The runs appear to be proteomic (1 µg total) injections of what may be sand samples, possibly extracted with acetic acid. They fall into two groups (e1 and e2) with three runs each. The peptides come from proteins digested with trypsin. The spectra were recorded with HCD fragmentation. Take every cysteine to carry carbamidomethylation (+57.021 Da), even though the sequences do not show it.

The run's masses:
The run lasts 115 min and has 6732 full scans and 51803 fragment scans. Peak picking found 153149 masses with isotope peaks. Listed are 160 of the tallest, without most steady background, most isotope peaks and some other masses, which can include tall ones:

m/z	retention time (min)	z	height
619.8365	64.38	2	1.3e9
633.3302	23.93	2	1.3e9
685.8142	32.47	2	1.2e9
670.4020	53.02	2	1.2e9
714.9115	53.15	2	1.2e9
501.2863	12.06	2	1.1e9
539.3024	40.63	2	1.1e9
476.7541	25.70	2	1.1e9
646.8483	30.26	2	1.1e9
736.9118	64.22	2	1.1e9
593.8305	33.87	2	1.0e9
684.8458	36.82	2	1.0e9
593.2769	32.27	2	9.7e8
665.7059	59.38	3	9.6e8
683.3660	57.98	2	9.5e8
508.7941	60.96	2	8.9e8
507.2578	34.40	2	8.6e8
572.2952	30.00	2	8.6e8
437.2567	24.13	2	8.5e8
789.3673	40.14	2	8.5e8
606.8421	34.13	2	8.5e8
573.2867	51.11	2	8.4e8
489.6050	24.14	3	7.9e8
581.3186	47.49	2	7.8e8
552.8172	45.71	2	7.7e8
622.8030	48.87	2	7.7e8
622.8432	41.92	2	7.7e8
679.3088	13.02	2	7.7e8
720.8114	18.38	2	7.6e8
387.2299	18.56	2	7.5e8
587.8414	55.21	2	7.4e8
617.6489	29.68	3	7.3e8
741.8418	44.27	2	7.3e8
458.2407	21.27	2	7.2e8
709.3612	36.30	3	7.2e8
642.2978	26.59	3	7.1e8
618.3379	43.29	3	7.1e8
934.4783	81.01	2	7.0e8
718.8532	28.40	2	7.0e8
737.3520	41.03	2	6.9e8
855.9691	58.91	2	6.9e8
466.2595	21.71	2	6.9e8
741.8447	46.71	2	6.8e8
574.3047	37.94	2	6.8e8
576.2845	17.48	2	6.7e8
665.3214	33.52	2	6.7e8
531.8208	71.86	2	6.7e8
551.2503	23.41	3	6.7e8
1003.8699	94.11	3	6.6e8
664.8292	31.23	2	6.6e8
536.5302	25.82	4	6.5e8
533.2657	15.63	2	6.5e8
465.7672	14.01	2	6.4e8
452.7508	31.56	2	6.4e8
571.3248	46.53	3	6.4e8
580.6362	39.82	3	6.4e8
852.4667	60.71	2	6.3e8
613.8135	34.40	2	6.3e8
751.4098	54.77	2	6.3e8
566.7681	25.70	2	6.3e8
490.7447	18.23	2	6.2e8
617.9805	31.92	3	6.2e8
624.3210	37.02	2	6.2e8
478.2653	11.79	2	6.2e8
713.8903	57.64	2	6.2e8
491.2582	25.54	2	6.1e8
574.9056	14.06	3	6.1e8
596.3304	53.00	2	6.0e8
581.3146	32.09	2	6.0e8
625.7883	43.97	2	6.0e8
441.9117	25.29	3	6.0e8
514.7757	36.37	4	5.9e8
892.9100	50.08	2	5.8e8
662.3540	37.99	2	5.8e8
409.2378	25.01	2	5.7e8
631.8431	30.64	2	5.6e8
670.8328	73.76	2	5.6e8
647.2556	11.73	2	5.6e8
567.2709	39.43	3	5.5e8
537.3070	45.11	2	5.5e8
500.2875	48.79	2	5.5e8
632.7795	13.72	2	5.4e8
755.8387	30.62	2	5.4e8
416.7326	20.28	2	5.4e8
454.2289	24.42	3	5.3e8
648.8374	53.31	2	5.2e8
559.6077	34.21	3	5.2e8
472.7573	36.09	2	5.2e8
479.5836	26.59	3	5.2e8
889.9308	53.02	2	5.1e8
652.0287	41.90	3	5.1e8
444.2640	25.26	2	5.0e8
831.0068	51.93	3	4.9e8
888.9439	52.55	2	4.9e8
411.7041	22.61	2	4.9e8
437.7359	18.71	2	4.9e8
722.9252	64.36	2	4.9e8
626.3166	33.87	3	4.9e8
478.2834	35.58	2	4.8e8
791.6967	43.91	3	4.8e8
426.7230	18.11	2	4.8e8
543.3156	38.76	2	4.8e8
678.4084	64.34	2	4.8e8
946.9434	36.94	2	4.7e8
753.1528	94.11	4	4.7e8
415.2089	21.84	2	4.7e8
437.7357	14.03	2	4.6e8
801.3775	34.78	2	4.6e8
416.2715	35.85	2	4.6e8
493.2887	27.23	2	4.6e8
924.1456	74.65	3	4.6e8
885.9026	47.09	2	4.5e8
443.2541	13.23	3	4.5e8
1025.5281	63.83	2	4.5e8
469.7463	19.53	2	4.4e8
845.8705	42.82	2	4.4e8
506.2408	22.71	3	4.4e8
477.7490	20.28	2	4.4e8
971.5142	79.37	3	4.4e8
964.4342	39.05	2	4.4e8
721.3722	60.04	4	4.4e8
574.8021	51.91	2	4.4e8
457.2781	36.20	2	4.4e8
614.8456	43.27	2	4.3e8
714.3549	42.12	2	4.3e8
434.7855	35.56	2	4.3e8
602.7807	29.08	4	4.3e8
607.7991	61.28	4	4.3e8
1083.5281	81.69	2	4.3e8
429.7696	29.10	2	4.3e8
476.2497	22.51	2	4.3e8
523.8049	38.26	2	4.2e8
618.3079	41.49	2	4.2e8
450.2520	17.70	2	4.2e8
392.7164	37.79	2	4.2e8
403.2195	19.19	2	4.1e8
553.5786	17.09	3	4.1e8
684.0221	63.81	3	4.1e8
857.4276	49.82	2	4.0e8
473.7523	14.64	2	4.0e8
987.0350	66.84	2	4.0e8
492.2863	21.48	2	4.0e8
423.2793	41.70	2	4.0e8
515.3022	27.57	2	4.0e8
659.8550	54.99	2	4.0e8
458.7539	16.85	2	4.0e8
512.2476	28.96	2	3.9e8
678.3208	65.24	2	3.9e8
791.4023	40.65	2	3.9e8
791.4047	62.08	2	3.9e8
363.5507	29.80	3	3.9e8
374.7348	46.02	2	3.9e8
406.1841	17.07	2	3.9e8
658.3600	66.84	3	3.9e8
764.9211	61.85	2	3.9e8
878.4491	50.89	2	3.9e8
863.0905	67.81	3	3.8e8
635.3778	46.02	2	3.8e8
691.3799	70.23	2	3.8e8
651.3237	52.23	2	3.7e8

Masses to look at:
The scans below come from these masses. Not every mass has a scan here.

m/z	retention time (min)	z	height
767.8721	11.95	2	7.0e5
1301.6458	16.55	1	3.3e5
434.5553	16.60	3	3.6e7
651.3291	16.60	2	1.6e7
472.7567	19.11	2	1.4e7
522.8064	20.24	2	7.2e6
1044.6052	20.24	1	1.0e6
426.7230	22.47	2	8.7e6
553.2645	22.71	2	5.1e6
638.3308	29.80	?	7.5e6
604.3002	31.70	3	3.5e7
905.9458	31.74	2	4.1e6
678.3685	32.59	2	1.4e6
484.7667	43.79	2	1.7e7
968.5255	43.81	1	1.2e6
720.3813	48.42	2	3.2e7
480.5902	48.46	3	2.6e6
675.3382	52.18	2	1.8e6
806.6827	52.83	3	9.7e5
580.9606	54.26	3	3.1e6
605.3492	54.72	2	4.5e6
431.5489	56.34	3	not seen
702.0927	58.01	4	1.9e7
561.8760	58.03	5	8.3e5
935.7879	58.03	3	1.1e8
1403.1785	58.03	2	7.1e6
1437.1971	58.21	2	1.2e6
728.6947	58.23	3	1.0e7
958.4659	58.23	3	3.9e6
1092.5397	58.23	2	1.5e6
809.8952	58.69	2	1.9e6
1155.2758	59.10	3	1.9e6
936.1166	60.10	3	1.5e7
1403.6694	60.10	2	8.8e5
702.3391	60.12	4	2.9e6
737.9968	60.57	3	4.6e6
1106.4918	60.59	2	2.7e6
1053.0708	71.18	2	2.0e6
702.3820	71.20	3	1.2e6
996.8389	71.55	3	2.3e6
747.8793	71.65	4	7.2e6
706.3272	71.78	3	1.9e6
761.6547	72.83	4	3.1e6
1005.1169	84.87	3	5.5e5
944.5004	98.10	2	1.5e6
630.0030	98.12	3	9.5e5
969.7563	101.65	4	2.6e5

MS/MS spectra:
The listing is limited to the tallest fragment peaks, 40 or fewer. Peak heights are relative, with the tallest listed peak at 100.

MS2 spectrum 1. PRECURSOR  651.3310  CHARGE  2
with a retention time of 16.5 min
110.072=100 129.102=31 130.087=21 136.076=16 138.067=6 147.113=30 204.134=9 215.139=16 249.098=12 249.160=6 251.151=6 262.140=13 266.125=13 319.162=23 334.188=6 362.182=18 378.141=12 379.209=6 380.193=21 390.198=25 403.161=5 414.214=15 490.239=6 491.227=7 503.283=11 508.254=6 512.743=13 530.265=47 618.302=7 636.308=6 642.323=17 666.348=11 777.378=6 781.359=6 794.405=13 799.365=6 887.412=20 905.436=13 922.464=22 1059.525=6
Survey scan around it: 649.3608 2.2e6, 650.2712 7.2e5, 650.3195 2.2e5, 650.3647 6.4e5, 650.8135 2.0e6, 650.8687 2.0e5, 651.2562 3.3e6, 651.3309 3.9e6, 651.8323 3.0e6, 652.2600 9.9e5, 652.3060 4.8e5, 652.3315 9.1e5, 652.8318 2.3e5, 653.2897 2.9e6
Candidate peptides:
* ELHQQYLAGDK | 99%
Fragment annotation: y_1 147.113 | y_2 262.140 | y_3 319.162 | y_4 390.198 | y_5 503.283 | y_6 666.348 | y_7 794.405 | y_8 922.464 | y_9 1059.525 | y_9++ 530.265 | b_3 380.193 | b_4 508.254 | b_5 636.308 | y_1-H2O 129.102 | y_1-NH3 130.087 | y_7-NH3 777.378 | y_8-NH3 905.436 | b_3-H2O 362.182 | b_4-H2O 490.239 | b_4-NH3 491.227 | b_5-H2O 618.302 | b_6-H2O 781.359 | a_2 215.139 | prec-H2O++ 642.323 | internal LH 251.151 | internal HQ 266.125 | internal LHQ 379.209 | H immonium 110.072 | Y immonium 136.076

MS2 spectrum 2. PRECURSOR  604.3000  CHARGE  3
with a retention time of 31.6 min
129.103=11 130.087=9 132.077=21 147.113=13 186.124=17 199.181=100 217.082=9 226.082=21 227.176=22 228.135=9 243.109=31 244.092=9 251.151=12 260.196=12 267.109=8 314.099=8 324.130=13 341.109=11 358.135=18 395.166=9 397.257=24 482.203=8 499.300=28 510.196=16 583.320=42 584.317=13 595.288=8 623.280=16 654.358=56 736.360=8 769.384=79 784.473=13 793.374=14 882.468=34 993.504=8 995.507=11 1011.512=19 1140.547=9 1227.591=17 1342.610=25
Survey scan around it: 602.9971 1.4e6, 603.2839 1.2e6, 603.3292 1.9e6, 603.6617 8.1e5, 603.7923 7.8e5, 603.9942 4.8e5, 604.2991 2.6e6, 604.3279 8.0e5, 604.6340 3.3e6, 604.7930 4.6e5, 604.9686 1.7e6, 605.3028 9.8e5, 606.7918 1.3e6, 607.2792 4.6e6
Candidate peptides:
* LINQDSEELDAGEHLK | 99%
Fragment annotation: y_1 147.113 | y_2 260.196 | y_3 397.257 | y_5 583.320 | y_6 654.358 | y_7 769.384 | y_8 882.468 | y_9 1011.512 | y_10 1140.547 | y_11 1227.591 | y_12 1342.610 | b_2 227.176 | y_1-H2O 129.103 | y_1-NH3 130.087 | y_9-H2O 993.504 | a_2 199.181 | internal SE 217.082 | internal IN 228.135 | internal NQ 243.109 | internal QD 244.092 | internal HL 251.151 | internal EH 267.109 | internal GEH 324.130 | internal NQD 358.135 | internal AGEH 395.166

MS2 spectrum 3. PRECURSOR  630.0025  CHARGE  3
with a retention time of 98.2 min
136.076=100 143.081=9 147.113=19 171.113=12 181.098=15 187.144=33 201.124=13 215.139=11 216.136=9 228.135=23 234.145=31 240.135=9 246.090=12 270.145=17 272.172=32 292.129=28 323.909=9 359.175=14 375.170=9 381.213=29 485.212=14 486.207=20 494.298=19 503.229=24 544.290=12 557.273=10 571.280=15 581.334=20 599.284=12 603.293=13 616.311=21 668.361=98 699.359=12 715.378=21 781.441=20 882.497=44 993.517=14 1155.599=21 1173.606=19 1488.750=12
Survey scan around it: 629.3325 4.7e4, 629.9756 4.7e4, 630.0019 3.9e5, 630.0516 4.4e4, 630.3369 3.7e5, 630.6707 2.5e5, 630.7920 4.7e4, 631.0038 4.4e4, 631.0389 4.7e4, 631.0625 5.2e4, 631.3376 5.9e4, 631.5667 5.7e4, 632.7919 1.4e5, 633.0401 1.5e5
Candidate peptides:
* IGSMNLVYQTISSLFSK | 99%
Fragment annotation: y_1 147.113 | y_2 234.145 | y_3 381.213 | y_4 494.298 | y_5 581.334 | y_6 668.361 | y_7 781.441 | y_8 882.497 | y_10 1173.606 | y_14+++ 544.290 | b_2 171.113 | b_5 503.229 | b_6 616.311 | b_7 715.378 | y_2-H2O 216.136 | y_9-NH3 993.517 | y_10-H2O 1155.599 | b_3-H2O 240.135 | b_5-H2O 485.212 | b_5-NH3 486.207 | b_6-NH3 599.284 | internal TI-CO 187.144 | internal IS 201.124 | internal TI 215.139 | internal NL 228.135 | internal MN 246.090 | internal YQ 292.129 | internal MNL 359.175 | Y immonium 136.076

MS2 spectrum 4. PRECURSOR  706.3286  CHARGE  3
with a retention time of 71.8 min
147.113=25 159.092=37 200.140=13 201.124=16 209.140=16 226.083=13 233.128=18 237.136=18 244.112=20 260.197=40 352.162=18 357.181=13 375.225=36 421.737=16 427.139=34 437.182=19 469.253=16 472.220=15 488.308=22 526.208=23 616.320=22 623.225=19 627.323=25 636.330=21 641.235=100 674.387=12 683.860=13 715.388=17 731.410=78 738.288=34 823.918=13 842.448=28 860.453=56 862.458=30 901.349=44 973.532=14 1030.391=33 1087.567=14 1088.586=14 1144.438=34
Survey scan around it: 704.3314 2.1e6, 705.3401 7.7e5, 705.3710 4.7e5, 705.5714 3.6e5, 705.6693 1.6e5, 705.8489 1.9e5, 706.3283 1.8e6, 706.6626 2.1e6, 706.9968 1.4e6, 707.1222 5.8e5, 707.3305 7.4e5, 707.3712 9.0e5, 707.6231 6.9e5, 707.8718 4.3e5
Candidate peptides:
* CEHVDPYENLEGWLDLK | 99%
Fragment annotation: y_1 147.113 | y_2 260.197 | y_3 375.225 | y_4 488.308 | y_5 674.387 | y_6 731.410 | y_7 860.453 | y_8 973.532 | y_9 1087.567 | b_3 427.139 | b_4 526.208 | b_5 641.235 | b_6 738.288 | b_7 901.349 | b_8 1030.391 | b_9 1144.438 | y_7-H2O 842.448 | b_5-H2O 623.225 | internal HV-CO 209.140 | internal HV 237.136 | internal HVD 352.162 | internal GWLD 472.220 | W immonium 159.092

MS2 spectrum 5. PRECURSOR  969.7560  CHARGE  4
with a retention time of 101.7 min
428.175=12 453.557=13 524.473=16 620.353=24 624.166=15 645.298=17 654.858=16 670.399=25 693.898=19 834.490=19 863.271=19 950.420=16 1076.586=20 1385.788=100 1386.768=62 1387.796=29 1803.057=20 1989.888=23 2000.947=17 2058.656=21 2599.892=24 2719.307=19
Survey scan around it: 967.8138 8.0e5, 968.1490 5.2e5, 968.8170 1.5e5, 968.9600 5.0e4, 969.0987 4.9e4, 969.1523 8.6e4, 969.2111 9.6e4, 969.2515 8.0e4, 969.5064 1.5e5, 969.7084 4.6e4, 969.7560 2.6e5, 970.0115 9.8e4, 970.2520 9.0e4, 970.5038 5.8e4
Candidate peptides:
* QLPSDQFVDELNSALFSQNNQIPLVNQTIFALNR via the M+2 peak | 55%
Fragment annotation: y_5 620.353 | y_7 834.490 | y_9 1076.586 | y_12 1385.788 | internal PSDQ 428.175

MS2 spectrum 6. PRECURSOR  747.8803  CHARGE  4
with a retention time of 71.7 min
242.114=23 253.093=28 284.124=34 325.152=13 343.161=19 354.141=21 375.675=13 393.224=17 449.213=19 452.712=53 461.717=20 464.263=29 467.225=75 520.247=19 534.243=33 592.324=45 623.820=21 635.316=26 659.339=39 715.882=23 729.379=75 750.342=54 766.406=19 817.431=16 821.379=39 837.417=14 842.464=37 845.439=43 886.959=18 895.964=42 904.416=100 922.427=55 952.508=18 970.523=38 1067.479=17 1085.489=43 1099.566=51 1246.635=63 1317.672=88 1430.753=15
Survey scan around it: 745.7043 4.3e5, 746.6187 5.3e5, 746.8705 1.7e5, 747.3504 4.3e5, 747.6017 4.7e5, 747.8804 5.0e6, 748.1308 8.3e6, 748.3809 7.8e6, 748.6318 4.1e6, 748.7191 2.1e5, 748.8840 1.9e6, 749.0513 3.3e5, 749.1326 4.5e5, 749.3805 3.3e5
Candidate peptides:
* HDTLPADATYLTGTTIAFEQLHQAAFR | 99%
Fragment annotation: y_3 393.224 | y_4 464.263 | y_5 592.324 | y_6 729.379 | y_7 842.464 | y_8 970.523 | y_9 1099.566 | y_10 1246.635 | y_10++ 623.820 | y_11 1317.672 | y_11++ 659.339 | y_12 1430.753 | y_12++ 715.882 | y_13++ 766.406 | y_15++ 845.439 | y_16++ 895.964 | y_17++ 952.508 | b_2 253.093 | b_3 354.141 | b_4 467.225 | b_6 635.316 | b_7 750.342 | b_7++ 375.675 | b_8 821.379 | b_9 922.427 | b_9++ 461.717 | b_10 1085.489 | y_16-H2O++ 886.959 | b_4-H2O 449.213 | b_9-H2O 904.416 | b_9-H2O++ 452.712 | b_10-H2O 1067.479 | b_10-H2O++ 534.243 | internal PAD 284.124

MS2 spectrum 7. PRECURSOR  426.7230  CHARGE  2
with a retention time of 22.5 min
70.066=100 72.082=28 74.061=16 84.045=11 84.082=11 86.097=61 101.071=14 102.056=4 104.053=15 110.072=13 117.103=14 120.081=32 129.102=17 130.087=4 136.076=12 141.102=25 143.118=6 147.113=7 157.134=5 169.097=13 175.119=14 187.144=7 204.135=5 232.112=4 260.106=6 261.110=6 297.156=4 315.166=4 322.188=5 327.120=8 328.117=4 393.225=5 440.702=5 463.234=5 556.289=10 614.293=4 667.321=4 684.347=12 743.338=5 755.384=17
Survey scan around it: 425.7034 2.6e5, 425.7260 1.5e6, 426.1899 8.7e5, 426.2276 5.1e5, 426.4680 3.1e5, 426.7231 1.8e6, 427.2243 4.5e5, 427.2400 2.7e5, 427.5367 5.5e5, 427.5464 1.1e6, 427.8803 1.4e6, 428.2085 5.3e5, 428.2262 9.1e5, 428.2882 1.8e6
Candidate peptides:
* PAQYFAR | 98%
Fragment annotation: y_1 175.119 | y_3 393.225 | y_4 556.289 | y_5 684.347 | y_6 755.384 | b_2 169.097 | b_3 297.156 | y_5-NH3 667.321 | a_2 141.102 | P immonium 70.066 | Q-NH3 immonium 84.045 | Q immonium 101.071 | F immonium 120.081 | Y immonium 136.076

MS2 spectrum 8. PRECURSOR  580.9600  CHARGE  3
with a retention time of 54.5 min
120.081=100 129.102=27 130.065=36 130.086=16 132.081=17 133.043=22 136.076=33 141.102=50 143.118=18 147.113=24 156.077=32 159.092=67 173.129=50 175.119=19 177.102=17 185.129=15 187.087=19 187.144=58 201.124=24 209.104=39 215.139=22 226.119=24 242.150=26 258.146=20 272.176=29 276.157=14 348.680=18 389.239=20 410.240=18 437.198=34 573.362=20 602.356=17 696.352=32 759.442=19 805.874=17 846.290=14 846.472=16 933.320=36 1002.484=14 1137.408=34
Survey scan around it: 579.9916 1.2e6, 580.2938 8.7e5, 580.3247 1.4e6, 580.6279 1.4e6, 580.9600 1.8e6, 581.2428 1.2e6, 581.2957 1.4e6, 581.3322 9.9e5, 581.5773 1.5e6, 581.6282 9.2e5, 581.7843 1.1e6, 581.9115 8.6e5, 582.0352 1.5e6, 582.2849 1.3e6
Candidate peptides:
* HAPMISDETWAIIEK | 99%
Fragment annotation: y_1 147.113 | y_2 276.157 | y_3 389.239 | y_5 573.362 | y_6 759.442 | b_2 209.104 | b_4 437.198 | y_1-H2O 129.102 | y_1-NH3 130.086 | y_2-H2O 258.146 | W immonium 159.092

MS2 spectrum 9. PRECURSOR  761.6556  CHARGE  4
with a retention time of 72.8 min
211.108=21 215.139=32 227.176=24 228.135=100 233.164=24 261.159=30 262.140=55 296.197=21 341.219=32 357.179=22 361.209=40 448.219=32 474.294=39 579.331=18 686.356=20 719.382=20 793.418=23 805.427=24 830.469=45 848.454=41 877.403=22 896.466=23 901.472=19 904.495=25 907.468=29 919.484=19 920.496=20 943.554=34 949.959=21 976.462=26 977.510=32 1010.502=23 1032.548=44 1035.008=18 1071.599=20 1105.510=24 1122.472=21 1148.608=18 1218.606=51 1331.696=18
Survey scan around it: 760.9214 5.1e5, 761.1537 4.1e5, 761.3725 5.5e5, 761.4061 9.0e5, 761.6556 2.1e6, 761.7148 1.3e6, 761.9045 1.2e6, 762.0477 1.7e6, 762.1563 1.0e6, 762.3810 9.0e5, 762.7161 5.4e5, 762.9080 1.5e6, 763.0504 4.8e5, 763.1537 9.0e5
Candidate peptides:
* LLQHSPLDQPVTQFLSNINHQEDVLR via the M+2 peak | 90%
Fragment annotation: y_7 896.466 | y_8 1010.502 | y_12++ 719.382 | y_15++ 907.468 | b_2 227.176 | b_5 579.331 | b_8 904.495 | b_9 1032.548 | b_4-H2O 474.294

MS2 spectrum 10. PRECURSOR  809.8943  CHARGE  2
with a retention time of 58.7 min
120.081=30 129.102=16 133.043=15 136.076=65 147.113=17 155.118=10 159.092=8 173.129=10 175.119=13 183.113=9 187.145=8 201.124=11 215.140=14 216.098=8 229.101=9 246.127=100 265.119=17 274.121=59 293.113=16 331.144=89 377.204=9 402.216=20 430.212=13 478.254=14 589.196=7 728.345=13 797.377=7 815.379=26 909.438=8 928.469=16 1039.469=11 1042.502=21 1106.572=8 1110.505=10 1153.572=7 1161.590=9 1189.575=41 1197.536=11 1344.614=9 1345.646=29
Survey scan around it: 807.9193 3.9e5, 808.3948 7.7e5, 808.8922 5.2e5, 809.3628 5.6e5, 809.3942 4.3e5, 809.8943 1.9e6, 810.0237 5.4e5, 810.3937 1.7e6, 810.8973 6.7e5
Candidate peptides:
* CLGVFNLSSYTTEK | 99%
Fragment annotation: y_1 147.113 | y_3 377.204 | y_4 478.254 | y_6 728.345 | y_7 815.379 | y_8 928.469 | y_9 1042.502 | y_10 1189.575 | y_12 1345.646 | b_2 274.121 | b_3 331.144 | b_4 430.212 | y_1-H2O 129.102 | y_7-H2O 797.377 | a_1 133.043 | a_2 246.127 | a_4 402.216 | internal LS-CO 173.129 | internal LS-H2O 183.113 | internal LS 201.124 | internal YT 265.119 | F immonium 120.081 | Y immonium 136.076

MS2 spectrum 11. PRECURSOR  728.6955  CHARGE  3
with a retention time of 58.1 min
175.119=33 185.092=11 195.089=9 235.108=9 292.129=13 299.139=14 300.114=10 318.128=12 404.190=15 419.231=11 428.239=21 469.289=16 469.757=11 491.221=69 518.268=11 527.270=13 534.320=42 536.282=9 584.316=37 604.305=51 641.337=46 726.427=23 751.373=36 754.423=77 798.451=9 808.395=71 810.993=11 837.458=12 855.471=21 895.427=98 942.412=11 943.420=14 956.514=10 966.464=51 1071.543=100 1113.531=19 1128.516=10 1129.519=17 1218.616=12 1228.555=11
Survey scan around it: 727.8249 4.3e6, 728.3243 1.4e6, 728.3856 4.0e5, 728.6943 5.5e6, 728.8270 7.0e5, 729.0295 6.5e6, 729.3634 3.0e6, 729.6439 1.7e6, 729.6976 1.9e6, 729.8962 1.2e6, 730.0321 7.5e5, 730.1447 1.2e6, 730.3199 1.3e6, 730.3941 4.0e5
Candidate peptides:
* RALQDGLTTDFASGFISNDR | 99%
Fragment annotation: y_1 175.119 | y_3 404.190 | y_4 491.221 | y_5 604.305 | y_6 751.373 | y_7 808.395 | y_8 895.427 | y_9 966.464 | y_10 1113.531 | y_11 1228.555 | b_4 469.289 | b_5 584.316 | b_6 641.337 | b_7 754.423 | b_8 855.471 | b_8++ 428.239 | b_9 956.514 | b_10 1071.543 | b_11 1218.616 | b_8-H2O 837.458 | b_8-H2O++ 419.231 | b_9-H2O++ 469.757 | b_10-H2O++ 527.270 | a_7 726.427 | internal SGF 292.129 | internal TTD 318.128

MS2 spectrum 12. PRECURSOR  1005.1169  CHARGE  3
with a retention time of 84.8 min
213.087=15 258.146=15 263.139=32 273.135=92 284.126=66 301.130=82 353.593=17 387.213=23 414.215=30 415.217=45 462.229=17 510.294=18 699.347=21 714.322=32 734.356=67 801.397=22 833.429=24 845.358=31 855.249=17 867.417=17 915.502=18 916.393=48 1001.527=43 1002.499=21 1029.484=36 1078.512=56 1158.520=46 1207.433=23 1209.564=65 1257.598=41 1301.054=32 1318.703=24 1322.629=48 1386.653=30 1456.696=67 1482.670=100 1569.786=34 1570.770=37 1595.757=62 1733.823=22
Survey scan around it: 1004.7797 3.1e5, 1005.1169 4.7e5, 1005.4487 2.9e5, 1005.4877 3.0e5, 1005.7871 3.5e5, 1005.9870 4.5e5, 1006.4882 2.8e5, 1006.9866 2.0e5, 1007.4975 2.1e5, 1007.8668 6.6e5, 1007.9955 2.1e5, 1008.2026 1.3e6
Candidate peptides:
* NWLSGDNDACFYLAQVEIAMHDEASR via the M+1 peak | 85%
* NWLSGDNDACFYLAQ(deam)VEIAMHDEASR | 5%
Fragment annotation, taking the likeliest candidate: y_4 462.229 | y_6 714.322 | y_7 845.358 | y_8 916.393 | y_9 1029.484 | y_10 1158.520 | y_11 1257.598 | y_13 1456.696 | y_14 1569.786 | b_2 301.130 | b_3 414.215 | a_2 273.135 | internal LSG 258.146

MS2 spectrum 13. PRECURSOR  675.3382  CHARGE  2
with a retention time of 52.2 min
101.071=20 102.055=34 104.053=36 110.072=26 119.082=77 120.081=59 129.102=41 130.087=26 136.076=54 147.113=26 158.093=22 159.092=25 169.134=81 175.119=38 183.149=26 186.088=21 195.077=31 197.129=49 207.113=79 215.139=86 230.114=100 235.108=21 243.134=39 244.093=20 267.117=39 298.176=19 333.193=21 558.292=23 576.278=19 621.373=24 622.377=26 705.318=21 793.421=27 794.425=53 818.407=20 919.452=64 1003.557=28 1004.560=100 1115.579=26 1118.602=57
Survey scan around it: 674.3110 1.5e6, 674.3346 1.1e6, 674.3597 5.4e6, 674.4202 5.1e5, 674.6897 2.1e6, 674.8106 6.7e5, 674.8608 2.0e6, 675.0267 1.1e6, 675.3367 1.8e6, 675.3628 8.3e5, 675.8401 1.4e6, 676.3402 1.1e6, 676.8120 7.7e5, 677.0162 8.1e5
Candidate peptides:
* SFPVTIEGGEWK | 99%
Fragment annotation: y_1 147.113 | y_2 333.193 | y_5 576.278 | y_6 705.318 | y_7 818.407 | y_8 919.452 | y_10 1115.579 | y_10++ 558.292 | b_2 235.108 | y_1-H2O 129.102 | y_1-NH3 130.087 | a_2 207.113 | internal EGG 244.093 | internal PVT 298.176 | E immonium 102.055 | F immonium 120.081 | W immonium 159.092

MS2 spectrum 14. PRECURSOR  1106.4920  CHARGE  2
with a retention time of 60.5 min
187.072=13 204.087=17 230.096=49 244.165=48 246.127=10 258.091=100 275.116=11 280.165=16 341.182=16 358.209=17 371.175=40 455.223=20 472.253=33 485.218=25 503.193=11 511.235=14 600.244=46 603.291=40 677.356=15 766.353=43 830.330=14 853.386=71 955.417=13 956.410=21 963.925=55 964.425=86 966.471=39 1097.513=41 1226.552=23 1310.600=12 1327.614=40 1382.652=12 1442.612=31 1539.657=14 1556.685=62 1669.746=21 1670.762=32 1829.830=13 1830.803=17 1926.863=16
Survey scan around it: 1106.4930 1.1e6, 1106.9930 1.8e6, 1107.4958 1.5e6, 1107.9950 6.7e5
Candidate peptides:
* ADVPCLNDTEMLSYMNNPK | 99%
Fragment annotation: y_2 244.165 | y_3 358.209 | y_4 472.253 | y_5 603.291 | y_6 766.353 | y_7 853.386 | y_8 966.471 | y_9 1097.513 | y_10 1226.552 | y_11 1327.614 | y_12 1442.612 | y_13 1556.685 | y_14 1669.746 | y_16 1926.863 | y_16++ 963.925 | b_2 187.072 | y_3-NH3 341.182 | y_4-NH3 455.223 | y_13-NH3 1539.657 | y_16-NH3++ 955.417 | internal PC-CO 230.096 | internal PC 258.091 | internal PCL 371.175 | internal PCLN 485.218 | internal CLND 503.193 | internal PCLND 600.244 | y_16++ isotope 964.425 | y_14 isotope 1670.762

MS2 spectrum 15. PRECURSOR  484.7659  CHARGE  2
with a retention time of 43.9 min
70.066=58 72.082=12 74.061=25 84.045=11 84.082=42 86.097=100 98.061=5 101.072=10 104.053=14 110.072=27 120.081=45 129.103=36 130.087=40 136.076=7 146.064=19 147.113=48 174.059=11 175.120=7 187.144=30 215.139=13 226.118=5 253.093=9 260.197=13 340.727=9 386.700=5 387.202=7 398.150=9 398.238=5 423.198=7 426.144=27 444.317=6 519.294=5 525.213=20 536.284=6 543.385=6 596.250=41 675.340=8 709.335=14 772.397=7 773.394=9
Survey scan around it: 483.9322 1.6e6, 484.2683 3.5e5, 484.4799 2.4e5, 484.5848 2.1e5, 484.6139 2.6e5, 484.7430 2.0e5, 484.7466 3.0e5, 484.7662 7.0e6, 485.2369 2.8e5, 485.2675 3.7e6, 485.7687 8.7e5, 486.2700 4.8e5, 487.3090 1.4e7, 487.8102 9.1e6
Candidate peptides:
* (ac)-MDHVALLK | 99%
Fragment annotation: y_1 147.113 | y_2 260.197 | y_4 444.317 | y_5 543.385 | y_6++ 340.727 | y_7++ 398.238 | b_1 174.059 | b_3 426.144 | b_4 525.213 | b_5 596.250 | b_6 709.335 | y_1-H2O 129.103 | y_1-NH3 130.087 | a_1 146.064 | a_3 398.150 | internal DH 253.093 | internal DHVA 423.198 | V immonium 72.082 | K-NH3 immonium 84.082 | L/I immonium 86.097 | M immonium 104.053 | H immonium 110.072

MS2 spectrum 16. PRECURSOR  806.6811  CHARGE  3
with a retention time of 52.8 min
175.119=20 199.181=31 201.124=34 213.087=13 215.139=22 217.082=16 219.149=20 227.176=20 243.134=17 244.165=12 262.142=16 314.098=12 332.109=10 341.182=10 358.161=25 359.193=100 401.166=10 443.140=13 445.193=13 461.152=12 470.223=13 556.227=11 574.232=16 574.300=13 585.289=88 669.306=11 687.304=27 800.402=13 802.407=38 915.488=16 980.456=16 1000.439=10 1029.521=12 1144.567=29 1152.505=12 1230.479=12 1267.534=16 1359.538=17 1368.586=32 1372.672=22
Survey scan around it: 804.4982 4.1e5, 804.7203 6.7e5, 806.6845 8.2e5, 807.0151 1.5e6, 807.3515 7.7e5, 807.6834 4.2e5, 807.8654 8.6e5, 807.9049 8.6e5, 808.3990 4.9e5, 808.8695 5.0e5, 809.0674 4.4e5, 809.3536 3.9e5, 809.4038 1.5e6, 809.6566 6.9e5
Candidate peptides:
* IIEDSEIMQEDDDNWPEPDK | 90%
Fragment annotation: y_2 262.142 | y_3 359.193 | y_5 585.289 | y_8 1000.439 | y_11 1359.538 | b_2 227.176 | b_7 800.402 | y_3-H2O 341.182 | y_4-H2O 470.223 | b_6-H2O 669.306 | a_2 199.181 | internal PD 213.087 | internal IE-CO 215.139 | internal SE 217.082 | internal IE 243.134 | internal EDS-H2O 314.098 | internal EDS 332.109 | internal IED 358.161 | internal IEDS 445.193 | internal EDSE 461.152

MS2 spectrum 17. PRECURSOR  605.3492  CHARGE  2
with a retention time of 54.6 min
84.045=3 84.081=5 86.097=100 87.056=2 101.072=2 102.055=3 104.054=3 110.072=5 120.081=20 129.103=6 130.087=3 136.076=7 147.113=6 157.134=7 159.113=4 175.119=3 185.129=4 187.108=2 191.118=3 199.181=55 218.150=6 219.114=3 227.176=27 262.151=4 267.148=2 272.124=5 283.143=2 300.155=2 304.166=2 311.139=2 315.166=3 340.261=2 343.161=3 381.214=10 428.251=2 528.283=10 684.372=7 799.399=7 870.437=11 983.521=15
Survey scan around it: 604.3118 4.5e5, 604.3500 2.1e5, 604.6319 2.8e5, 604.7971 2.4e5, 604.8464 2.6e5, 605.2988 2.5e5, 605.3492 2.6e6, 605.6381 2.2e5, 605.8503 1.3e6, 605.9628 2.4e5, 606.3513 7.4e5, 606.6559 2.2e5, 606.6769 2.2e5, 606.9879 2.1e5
Candidate peptides:
* LILADGVFYAK | 99%
Fragment annotation: y_1 147.113 | y_2 218.150 | y_3 381.214 | y_4 528.283 | y_6 684.372 | y_7 799.399 | y_8 870.437 | y_9 983.521 | b_2 227.176 | b_3 340.261 | y_1-H2O 129.103 | y_1-NH3 130.087 | a_2 199.181 | internal LA-CO 157.134 | internal LA 185.129 | internal DGV 272.124 | internal FY-CO 283.143 | internal LAD 300.155 | internal GVF 304.166 | internal FY 311.139 | internal ADGV 343.161 | K-NH3 immonium 84.081 | L/I immonium 86.097 | F immonium 120.081 | Y immonium 136.076

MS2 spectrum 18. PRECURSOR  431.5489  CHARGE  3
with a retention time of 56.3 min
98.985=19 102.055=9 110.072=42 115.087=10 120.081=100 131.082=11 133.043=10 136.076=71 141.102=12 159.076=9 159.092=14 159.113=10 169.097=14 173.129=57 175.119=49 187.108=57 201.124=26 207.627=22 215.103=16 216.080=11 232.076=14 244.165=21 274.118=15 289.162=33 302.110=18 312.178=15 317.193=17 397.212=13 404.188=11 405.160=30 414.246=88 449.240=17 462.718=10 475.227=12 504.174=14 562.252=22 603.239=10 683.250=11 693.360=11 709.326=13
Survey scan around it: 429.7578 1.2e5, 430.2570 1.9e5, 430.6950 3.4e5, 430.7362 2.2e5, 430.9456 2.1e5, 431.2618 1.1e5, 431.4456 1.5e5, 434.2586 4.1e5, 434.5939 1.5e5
Candidate peptides:
* DWSDVYLPAAR | 99%
Fragment annotation: y_1 175.119 | y_3 317.193 | y_4 414.246 | y_4++ 207.627 | b_2 302.110 | b_4 504.174 | b_5 603.239 | a_2 274.118 | Y immonium 136.076 | W immonium 159.092
Probably co-isolated: CPFYDIACMLHHR, charge 4, m/z 430.70; its peaks: y_2 312.178 | b_3 405.160 | y_3 449.240 | b_5 683.250 | y_5 693.360

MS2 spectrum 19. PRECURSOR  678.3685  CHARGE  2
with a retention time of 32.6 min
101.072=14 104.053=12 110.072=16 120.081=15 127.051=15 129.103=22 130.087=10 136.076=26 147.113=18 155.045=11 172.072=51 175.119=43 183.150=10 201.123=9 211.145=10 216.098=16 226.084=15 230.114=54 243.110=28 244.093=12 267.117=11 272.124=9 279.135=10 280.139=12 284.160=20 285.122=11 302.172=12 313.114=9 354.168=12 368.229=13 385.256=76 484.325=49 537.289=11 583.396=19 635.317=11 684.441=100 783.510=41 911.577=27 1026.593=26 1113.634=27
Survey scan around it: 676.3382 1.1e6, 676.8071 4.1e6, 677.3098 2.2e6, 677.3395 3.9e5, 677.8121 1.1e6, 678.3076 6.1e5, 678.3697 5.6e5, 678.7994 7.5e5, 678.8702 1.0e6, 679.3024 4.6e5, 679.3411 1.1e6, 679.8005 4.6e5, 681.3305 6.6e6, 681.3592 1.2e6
Candidate peptides:
* GNASDQVTVVPIR | 99%
Fragment annotation: y_1 175.119 | y_3 385.256 | y_4 484.325 | y_5 583.396 | y_6 684.441 | y_7 783.510 | y_8 911.577 | y_9 1026.593 | y_10 1113.634 | b_2 172.072 | b_3 243.110 | y_3-NH3 368.229 | b_2-NH3 155.045 | b_3-NH3 226.084 | b_4-NH3 313.114 | internal PI-CO 183.150 | internal VT 201.123 | internal PI 211.145 | internal DQ-CO 216.098 | internal DQ 244.093 | Q immonium 101.072

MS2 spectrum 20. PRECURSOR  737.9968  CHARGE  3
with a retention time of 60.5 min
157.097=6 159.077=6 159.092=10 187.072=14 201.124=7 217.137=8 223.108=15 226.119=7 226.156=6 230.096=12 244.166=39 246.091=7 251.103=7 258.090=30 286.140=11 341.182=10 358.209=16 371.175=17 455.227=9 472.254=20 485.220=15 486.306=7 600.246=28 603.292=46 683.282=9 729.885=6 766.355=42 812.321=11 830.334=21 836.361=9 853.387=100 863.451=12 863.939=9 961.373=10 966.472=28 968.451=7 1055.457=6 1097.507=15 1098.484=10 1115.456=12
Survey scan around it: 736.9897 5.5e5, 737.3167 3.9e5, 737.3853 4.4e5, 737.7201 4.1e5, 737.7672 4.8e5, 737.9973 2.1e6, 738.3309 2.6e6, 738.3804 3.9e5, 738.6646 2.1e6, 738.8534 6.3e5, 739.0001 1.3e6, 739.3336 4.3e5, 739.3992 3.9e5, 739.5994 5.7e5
Same neutral mass as scan 14, at another charge and at about the same time. Shared peaks include that scan's y_2, y_3, y_4, y_5, y_6, y_7, y_8 and y_9.
Candidate peptides:
* ADVPCLNDTEMLSYMNNPK | 99%
Fragment annotation: y_2 244.166 | y_3 358.209 | y_4 472.254 | y_5 603.292 | y_6 766.355 | y_7 853.387 | y_8 966.472 | y_9 1097.507 | b_2 187.072 | b_3 286.140 | y_2-H2O 226.156 | y_3-NH3 341.182 | y_4-NH3 455.227 | y_7-NH3 836.361 | a_2 159.077 | internal LS 201.124 | internal SY-CO 223.108 | internal PC-CO 230.096 | internal MN 246.091 | internal SY 251.103 | internal PC 258.090 | internal PCL 371.175 | internal PCLN 485.220 | internal PCLND 600.246

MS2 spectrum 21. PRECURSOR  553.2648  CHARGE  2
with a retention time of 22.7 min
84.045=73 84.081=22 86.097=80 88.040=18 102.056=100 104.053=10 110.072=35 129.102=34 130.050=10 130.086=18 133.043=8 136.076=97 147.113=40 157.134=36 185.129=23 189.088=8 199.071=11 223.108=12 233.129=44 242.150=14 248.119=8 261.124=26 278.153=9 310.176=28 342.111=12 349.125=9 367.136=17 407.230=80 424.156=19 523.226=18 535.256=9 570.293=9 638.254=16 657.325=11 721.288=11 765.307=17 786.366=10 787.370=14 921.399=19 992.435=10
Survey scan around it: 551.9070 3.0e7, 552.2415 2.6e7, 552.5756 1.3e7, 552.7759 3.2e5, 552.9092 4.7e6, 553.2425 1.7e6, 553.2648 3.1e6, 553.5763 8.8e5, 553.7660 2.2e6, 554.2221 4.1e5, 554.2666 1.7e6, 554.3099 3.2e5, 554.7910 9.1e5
Candidate peptides:
* LAGVDDGAEMK | 99%
Fragment annotation: y_1 147.113 | y_2 278.153 | y_5 535.256 | y_7 765.307 | y_9 921.399 | y_10 992.435 | b_2 185.129 | b_3 242.150 | y_1-H2O 129.102 | y_1-NH3 130.086 | y_2-NH3 261.124 | a_2 157.134 | E-H2O immonium 84.045 | K-NH3 immonium 84.081 | L/I immonium 86.097 | D immonium 88.040 | E immonium 102.056 | M immonium 104.053
Probably co-isolated: DNHGVDTEESYPYK, charge 3, m/z 551.91; its peaks: y_2 310.176 | b_3 367.136 | y_3 407.230 | b_4 424.156 | b_5 523.226 | y_4 570.293 | b_6 638.254 | y_5 657.325 | y_6 786.366

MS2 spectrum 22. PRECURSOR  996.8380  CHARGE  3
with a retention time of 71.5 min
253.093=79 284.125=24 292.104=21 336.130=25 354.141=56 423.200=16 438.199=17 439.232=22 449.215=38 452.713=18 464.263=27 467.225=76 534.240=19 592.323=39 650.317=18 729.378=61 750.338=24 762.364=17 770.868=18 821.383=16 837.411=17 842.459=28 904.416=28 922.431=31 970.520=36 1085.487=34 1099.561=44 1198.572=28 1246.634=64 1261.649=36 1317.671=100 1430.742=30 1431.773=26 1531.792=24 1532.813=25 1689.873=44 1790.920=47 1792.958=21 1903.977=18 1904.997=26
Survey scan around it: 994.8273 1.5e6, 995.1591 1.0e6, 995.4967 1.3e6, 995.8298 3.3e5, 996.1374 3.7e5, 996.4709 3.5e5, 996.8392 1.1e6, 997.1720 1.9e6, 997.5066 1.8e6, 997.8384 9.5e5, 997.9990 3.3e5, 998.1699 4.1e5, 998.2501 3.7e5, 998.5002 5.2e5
The same neutral mass as scan 6, in a different charge state and at about the same time. Recurring here: that scan's y_5, y_6, y_7, y_8, y_9, y_10, y_11 and y_12.
Candidate peptides:
* HDTLPADATYLTGTTIAFEQLHQAAFR | 99%
Fragment annotation: y_4 464.263 | y_5 592.323 | y_6 729.378 | y_7 842.459 | y_8 970.520 | y_9 1099.561 | y_10 1246.634 | y_11 1317.671 | y_12 1430.742 | y_13 1531.792 | y_15 1689.873 | y_16 1790.920 | y_17 1903.977 | y_23++ 1261.649 | b_2 253.093 | b_3 354.141 | b_4 467.225 | b_7 750.338 | b_8 821.383 | b_9 922.431 | b_10 1085.487 | b_11 1198.572 | b_12++ 650.317 | b_3-H2O 336.130 | b_4-H2O 449.215 | b_9-H2O 904.416 | b_9-H2O++ 452.713 | b_10-H2O++ 534.240 | b_15-H2O++ 770.868 | a_4 439.232 | internal PAD 284.125

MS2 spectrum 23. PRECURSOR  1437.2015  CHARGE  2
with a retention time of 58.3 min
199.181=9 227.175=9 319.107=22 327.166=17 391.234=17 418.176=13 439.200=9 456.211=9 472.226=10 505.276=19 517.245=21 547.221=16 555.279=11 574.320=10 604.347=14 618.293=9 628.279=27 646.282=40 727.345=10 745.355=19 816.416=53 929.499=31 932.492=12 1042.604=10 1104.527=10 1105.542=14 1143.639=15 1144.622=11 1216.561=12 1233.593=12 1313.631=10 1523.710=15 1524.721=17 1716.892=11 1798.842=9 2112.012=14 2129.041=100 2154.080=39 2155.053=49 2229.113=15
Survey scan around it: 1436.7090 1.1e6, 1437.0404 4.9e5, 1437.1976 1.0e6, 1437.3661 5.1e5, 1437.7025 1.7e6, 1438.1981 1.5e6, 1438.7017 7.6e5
Candidate peptides:
* TGCVVEVPAEDSGSDQVTLIGNAQDLAK | 90%
Fragment annotation: y_5 574.320 | y_8 816.416 | y_9 929.499 | y_10 1042.604 | y_11 1143.639 | y_17 1716.892 | y_21 2129.041 | b_3 319.107 | b_4 418.176 | b_5 517.245 | b_6 646.282 | b_7 745.355 | y_21-NH3 2112.012 | y_22-H2O++ 1105.542 | b_6-H2O 628.279 | b_7-H2O 727.345 | a_6 618.293 | internal LI-CO 199.181 | internal LI 227.175

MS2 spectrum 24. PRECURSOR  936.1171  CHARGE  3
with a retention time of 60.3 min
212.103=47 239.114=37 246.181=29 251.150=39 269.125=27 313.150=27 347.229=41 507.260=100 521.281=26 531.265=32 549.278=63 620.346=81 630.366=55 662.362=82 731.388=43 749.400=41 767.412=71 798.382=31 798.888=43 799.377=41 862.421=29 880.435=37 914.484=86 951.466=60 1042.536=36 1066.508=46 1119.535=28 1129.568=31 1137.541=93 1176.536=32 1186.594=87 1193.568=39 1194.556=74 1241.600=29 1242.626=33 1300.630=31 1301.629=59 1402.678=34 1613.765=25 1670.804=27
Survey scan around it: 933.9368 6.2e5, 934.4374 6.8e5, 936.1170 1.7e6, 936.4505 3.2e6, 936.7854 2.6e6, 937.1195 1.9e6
Candidate peptides:
* HTGPGVLSMAN(deam)AGPNTNGSQFFLCTVK | 85%
* HTGPGVLSMANAGPNTN(deam)GSQFFLCTVK | 10%
Fragment annotation, taking the likeliest candidate: y_2 246.181 | y_3 347.229 | y_4 507.260 | y_5 620.346 | y_6 767.412 | y_7 914.484 | y_8 1042.536 | y_9 1129.568 | y_10 1186.594 | y_11 1300.630 | b_2 239.114 | b_6 549.278 | b_7 662.362 | b_8 749.400 | b_9 880.435 | b_10 951.466 | b_11 1066.508 | b_12 1137.541 | b_13 1194.556 | y_14-NH3++ 798.382 | b_6-H2O 531.265 | b_8-H2O 731.388 | b_9-H2O 862.421 | b_12-H2O 1119.535 | b_13-H2O 1176.536 | a_6 521.281 | internal PN 212.103 | internal GPN 269.125 | internal PNT 313.150 | y_14-NH3++ isotope 798.888

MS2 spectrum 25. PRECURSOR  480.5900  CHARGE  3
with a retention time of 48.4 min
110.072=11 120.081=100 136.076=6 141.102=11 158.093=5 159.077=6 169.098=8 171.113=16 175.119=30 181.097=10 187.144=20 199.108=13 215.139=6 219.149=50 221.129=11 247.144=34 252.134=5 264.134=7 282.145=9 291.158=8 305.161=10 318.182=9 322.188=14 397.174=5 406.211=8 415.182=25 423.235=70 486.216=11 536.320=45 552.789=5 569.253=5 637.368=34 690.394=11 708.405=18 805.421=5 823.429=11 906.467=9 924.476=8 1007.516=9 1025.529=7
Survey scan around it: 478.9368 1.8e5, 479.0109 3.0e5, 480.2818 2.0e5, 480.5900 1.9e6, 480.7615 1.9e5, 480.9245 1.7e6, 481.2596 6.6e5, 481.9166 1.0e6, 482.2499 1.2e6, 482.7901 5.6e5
Candidate peptides:
* VFAPTTDATITFR | 99%
Fragment annotation: y_1 175.119 | y_2 322.188 | y_3 423.235 | y_4 536.320 | y_5 637.368 | y_6 708.405 | y_7 823.429 | y_8 924.476 | y_9 1025.529 | b_2 247.144 | b_3 318.182 | y_1-NH3 158.093 | y_2-NH3 305.161 | y_3-NH3 406.211 | y_6-H2O 690.394 | y_7-H2O 805.421 | y_8-H2O 906.467 | y_9-H2O 1007.516 | y_10-H2O++ 552.789 | a_2 219.149 | internal AP-CO 141.102 | internal AP 169.098 | internal PT-CO 171.113 | internal PT-H2O 181.097 | internal TI-CO 187.144 | internal PT 199.108 | internal TI 215.139 | internal PTTD 415.182 | F immonium 120.081

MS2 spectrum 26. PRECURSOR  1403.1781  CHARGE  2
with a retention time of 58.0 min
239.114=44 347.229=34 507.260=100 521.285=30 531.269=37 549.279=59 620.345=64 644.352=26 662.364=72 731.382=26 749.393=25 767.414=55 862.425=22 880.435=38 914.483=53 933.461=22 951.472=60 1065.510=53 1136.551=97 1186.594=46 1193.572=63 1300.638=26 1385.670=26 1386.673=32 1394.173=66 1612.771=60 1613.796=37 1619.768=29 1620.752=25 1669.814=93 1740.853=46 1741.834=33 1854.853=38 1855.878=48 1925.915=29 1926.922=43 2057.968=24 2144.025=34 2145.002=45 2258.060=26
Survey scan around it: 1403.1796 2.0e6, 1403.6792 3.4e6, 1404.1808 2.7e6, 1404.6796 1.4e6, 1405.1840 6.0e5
Compared with scan 24, this peptide measures about 0.99 Da lighter. Shared peaks include that scan's b_10, y_3, y_4, y_5, y_6, y_7, y_10 and y_11. Moved by the same mass: scan 24's b_11 to 1065.510, b_12 to 1136.551, b_13 to 1193.572.
Candidate peptides:
* HTGPGVLSMANAGPNTNGSQFFLCTVK | 99%
Fragment annotation: y_3 347.229 | y_4 507.260 | y_5 620.345 | y_6 767.414 | y_7 914.483 | y_10 1186.594 | y_11 1300.638 | y_14 1612.771 | y_15 1669.814 | y_16 1740.853 | y_18 1925.915 | b_2 239.114 | b_6 549.279 | b_7 662.364 | b_8 749.393 | b_9 880.435 | b_10 951.472 | b_11 1065.510 | b_12 1136.551 | b_13 1193.572 | b_17 1619.768 | b_6-H2O 531.269 | b_7-H2O 644.352 | b_8-H2O 731.382 | b_9-H2O 862.425 | b_10-H2O 933.461 | b_15-H2O 1386.673 | a_6 521.285 | prec-H2O++ 1394.173 | y_18 isotope 1926.922

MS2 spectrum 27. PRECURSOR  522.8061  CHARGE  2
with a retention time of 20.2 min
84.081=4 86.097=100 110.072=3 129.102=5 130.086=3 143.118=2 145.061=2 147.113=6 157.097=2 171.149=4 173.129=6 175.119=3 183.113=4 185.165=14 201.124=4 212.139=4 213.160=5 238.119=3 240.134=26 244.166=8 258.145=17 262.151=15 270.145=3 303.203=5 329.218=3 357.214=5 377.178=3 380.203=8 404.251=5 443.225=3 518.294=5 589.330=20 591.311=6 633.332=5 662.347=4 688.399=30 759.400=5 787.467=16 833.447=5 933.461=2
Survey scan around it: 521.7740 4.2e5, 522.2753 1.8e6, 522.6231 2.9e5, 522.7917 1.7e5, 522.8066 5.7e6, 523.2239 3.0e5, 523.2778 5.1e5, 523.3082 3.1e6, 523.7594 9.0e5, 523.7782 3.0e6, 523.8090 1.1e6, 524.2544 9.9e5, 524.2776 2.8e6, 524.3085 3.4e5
Candidate peptides:
* GSIVVANTGVK | 99%
Fragment annotation: y_1 147.113 | y_3 303.203 | y_4 404.251 | y_5 518.294 | y_6 589.330 | y_7 688.399 | y_8 787.467 | b_2 145.061 | b_3 258.145 | b_4 357.214 | y_1-H2O 129.102 | y_1-NH3 130.086 | b_3-H2O 240.134 | a_4 329.218 | internal GV 157.097 | internal SI-CO 173.129 | internal SI-H2O 183.113 | internal IV-CO 185.165 | internal SI 201.124 | internal IV 213.160 | K-NH3 immonium 84.081 | L/I immonium 86.097

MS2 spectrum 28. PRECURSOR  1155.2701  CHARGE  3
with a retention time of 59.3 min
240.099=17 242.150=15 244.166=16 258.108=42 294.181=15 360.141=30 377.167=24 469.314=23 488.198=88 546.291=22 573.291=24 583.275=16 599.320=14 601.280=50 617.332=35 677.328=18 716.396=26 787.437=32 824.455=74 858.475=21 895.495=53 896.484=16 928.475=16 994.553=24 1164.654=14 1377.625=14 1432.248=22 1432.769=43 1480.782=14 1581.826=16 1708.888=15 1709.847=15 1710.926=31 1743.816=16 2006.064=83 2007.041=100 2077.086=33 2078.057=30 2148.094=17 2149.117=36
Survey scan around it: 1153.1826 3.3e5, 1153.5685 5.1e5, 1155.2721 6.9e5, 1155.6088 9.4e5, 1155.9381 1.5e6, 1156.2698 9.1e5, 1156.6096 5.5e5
Candidate peptides:
* TEEQIPLTYAAVAAPTVQTEGEAVVAPEEPKPK | 90%
Fragment annotation: y_2 244.166 | y_4 469.314 | y_7 824.455 | y_8 895.495 | y_9 994.553 | y_11 1164.654 | y_16 1708.888 | y_19 2006.064 | y_20 2077.086 | y_21 2148.094 | y_28++ 1432.248 | b_3 360.141 | b_4 488.198 | b_5 601.280 | b_5-H2O 583.275 | a_5 573.291 | internal EQ-H2O 240.099 | internal QI 242.150 | internal EQ 258.108 | internal PLTYA 546.291 | internal PLTYAA 617.332

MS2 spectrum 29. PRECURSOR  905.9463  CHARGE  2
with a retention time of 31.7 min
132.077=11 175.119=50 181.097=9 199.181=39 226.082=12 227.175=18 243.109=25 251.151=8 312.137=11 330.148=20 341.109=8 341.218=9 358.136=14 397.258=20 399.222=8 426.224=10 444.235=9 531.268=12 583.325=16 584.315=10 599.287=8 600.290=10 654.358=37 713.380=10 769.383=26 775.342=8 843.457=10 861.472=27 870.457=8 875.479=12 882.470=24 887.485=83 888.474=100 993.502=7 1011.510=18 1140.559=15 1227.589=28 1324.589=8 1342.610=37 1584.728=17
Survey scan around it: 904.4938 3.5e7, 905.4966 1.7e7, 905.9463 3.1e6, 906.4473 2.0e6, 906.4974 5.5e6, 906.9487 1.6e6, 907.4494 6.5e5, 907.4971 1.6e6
The same neutral mass as scan 2, at another charge and at about the same time. The peaks in common include that scan's y_5, y_6, y_7, y_8, y_9, y_10, y_11 and y_12.
Candidate peptides:
* LINQDSEELDAGEHLK | 99%
Fragment annotation: y_3 397.258 | y_5 583.325 | y_6 654.358 | y_7 769.383 | y_8 882.470 | y_9 1011.510 | y_10 1140.559 | y_11 1227.589 | y_12 1342.610 | y_14 1584.728 | b_2 227.175 | b_3 341.218 | b_5 584.315 | y_9-H2O 993.502 | y_12-H2O 1324.589 | a_2 199.181 | internal NQ 243.109 | internal HL 251.151 | internal NQD 358.136

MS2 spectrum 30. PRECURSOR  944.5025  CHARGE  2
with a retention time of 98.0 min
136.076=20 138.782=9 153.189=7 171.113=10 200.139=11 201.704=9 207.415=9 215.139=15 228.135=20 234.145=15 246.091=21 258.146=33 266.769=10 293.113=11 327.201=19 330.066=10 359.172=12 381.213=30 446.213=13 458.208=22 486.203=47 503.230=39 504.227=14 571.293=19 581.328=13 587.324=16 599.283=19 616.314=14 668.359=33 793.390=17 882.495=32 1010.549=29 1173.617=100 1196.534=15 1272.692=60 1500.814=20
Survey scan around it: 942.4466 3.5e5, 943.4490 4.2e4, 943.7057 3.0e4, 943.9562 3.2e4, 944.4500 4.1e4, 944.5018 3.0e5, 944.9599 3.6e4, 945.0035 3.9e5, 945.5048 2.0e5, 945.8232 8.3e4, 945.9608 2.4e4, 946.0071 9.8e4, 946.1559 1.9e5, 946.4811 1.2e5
The same neutral mass as scan 3, at another charge and at about the same time. Recurring here: scan 3's b_5, b_6, y_2, y_3, y_5, y_6, y_8 and y_10.
Candidate peptides:
* IGSMNLVYQTISSLFSK | 99%
Fragment annotation: y_2 234.145 | y_3 381.213 | y_5 581.328 | y_6 668.359 | y_8 882.495 | y_9 1010.549 | y_10 1173.617 | y_11 1272.692 | b_2 171.113 | b_3 258.146 | b_5 503.230 | b_6 616.314 | b_5-NH3 486.203 | b_6-NH3 599.283 | internal NL-CO 200.139 | internal TI 215.139 | internal NL 228.135 | internal MN 246.091 | internal NLV 327.201 | Y immonium 136.076

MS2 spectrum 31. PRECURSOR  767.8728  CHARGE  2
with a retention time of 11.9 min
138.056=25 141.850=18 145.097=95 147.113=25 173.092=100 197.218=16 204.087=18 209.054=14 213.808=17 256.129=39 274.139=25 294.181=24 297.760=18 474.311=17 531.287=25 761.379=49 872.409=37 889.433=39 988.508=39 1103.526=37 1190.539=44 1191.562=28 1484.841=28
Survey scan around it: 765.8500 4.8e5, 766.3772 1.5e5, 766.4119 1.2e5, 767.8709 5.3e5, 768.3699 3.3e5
Candidate peptides:
* TATASDVQTENGNVK | 99%
Fragment annotation: y_1 147.113 | y_5 531.287 | y_7 761.379 | y_8 889.433 | y_9 988.508 | y_10 1103.526 | b_2 173.092 | b_3 274.139 | y_8-NH3 872.409 | b_3-H2O 256.129 | a_2 145.097

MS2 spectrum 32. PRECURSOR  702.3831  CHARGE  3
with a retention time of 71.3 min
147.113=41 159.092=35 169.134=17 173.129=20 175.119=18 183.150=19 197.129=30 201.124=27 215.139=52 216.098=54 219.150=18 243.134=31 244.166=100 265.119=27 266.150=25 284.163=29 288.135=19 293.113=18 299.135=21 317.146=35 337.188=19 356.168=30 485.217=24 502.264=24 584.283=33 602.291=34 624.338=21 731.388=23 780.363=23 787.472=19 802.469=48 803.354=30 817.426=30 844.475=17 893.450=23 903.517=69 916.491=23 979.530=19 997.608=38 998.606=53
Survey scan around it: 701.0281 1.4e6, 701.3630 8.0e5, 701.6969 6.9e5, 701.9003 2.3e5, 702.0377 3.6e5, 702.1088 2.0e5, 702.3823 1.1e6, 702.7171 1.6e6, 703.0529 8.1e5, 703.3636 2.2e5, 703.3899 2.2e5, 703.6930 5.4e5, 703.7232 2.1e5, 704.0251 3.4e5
Candidate peptides:
* TNTWVPVSAFVTGTSITVPK | 90%
Fragment annotation: y_1 147.113 | y_2 244.166 | y_8 802.469 | y_9 903.517 | b_2 216.098 | b_3 317.146 | b_5 602.291 | b_3-H2O 299.135 | b_4-H2O 485.217 | b_5-H2O 584.283 | internal PVS-H2O 266.150 | internal PVS 284.163 | internal PVSAF 502.264 | W immonium 159.092

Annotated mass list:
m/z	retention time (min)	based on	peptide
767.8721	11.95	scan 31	TATASDVQTENGNVK
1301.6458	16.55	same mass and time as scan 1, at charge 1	ELHQQYLAGDK
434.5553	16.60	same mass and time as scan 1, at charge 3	ELHQQYLAGDK
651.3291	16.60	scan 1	ELHQQYLAGDK
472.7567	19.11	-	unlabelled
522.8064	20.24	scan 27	GSIVVANTGVK
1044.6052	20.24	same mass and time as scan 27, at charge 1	GSIVVANTGVK
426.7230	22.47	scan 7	PAQYFAR
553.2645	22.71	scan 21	LAGVDDGAEMK
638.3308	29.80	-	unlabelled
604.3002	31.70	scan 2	LINQDSEELDAGEHLK
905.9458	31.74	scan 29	LINQDSEELDAGEHLK
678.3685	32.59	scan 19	GNASDQVTVVPIR
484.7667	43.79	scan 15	(ac)-MDHVALLK
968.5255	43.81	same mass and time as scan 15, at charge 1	(ac)-MDHVALLK
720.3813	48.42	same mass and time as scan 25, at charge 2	VFAPTTDATITFR
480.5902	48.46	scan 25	VFAPTTDATITFR
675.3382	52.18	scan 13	SFPVTIEGGEWK
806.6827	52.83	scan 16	IIEDSEIMQEDDDNWPEPDK
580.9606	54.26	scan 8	HAPMISDETWAIIEK
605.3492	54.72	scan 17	LILADGVFYAK
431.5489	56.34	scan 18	DWSDVYLPAAR
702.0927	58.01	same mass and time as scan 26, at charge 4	HTGPGVLSMANAGPNTNGSQFFLCTVK
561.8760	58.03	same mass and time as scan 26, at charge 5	HTGPGVLSMANAGPNTNGSQFFLCTVK
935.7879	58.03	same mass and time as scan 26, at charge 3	HTGPGVLSMANAGPNTNGSQFFLCTVK
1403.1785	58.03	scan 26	HTGPGVLSMANAGPNTNGSQFFLCTVK
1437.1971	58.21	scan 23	TGCVVEVPAEDSGSDQVTLIGNAQDLAK
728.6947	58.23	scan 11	RALQDGLTTDFASGFISNDR
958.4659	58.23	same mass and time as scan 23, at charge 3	TGCVVEVPAEDSGSDQVTLIGNAQDLAK
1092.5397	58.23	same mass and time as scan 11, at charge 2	RALQDGLTTDFASGFISNDR
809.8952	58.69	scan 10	CLGVFNLSSYTTEK
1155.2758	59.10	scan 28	TEEQIPLTYAAVAAPTVQTEGEAVVAPEEPKPK
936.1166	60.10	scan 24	HTGPGVLSMAN(deam)AGPNTNGSQFFLCTVK (site uncertain)
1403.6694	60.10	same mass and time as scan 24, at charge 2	HTGPGVLSMAN(deam)AGPNTNGSQFFLCTVK (site uncertain)
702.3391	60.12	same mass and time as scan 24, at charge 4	HTGPGVLSMAN(deam)AGPNTNGSQFFLCTVK (site uncertain)
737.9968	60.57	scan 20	ADVPCLNDTEMLSYMNNPK
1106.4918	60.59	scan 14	ADVPCLNDTEMLSYMNNPK
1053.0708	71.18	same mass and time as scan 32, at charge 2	TNTWVPVSAFVTGTSITVPK
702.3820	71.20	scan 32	TNTWVPVSAFVTGTSITVPK
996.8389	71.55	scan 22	HDTLPADATYLTGTTIAFEQLHQAAFR
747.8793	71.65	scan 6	HDTLPADATYLTGTTIAFEQLHQAAFR
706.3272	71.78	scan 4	CEHVDPYENLEGWLDLK
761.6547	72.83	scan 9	LLQHSPLDQPVTQFLSNINHQEDVLR via the M+2 peak
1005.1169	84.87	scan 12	NWLSGDNDACFYLAQVEIAMHDEASR via the M+1 peak
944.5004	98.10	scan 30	IGSMNLVYQTISSLFSK
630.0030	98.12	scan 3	IGSMNLVYQTISSLFSK
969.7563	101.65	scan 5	QLPSDQFVDELNSALFSQNNQIPLVNQTIFALNR via the M+2 peak (uncertain)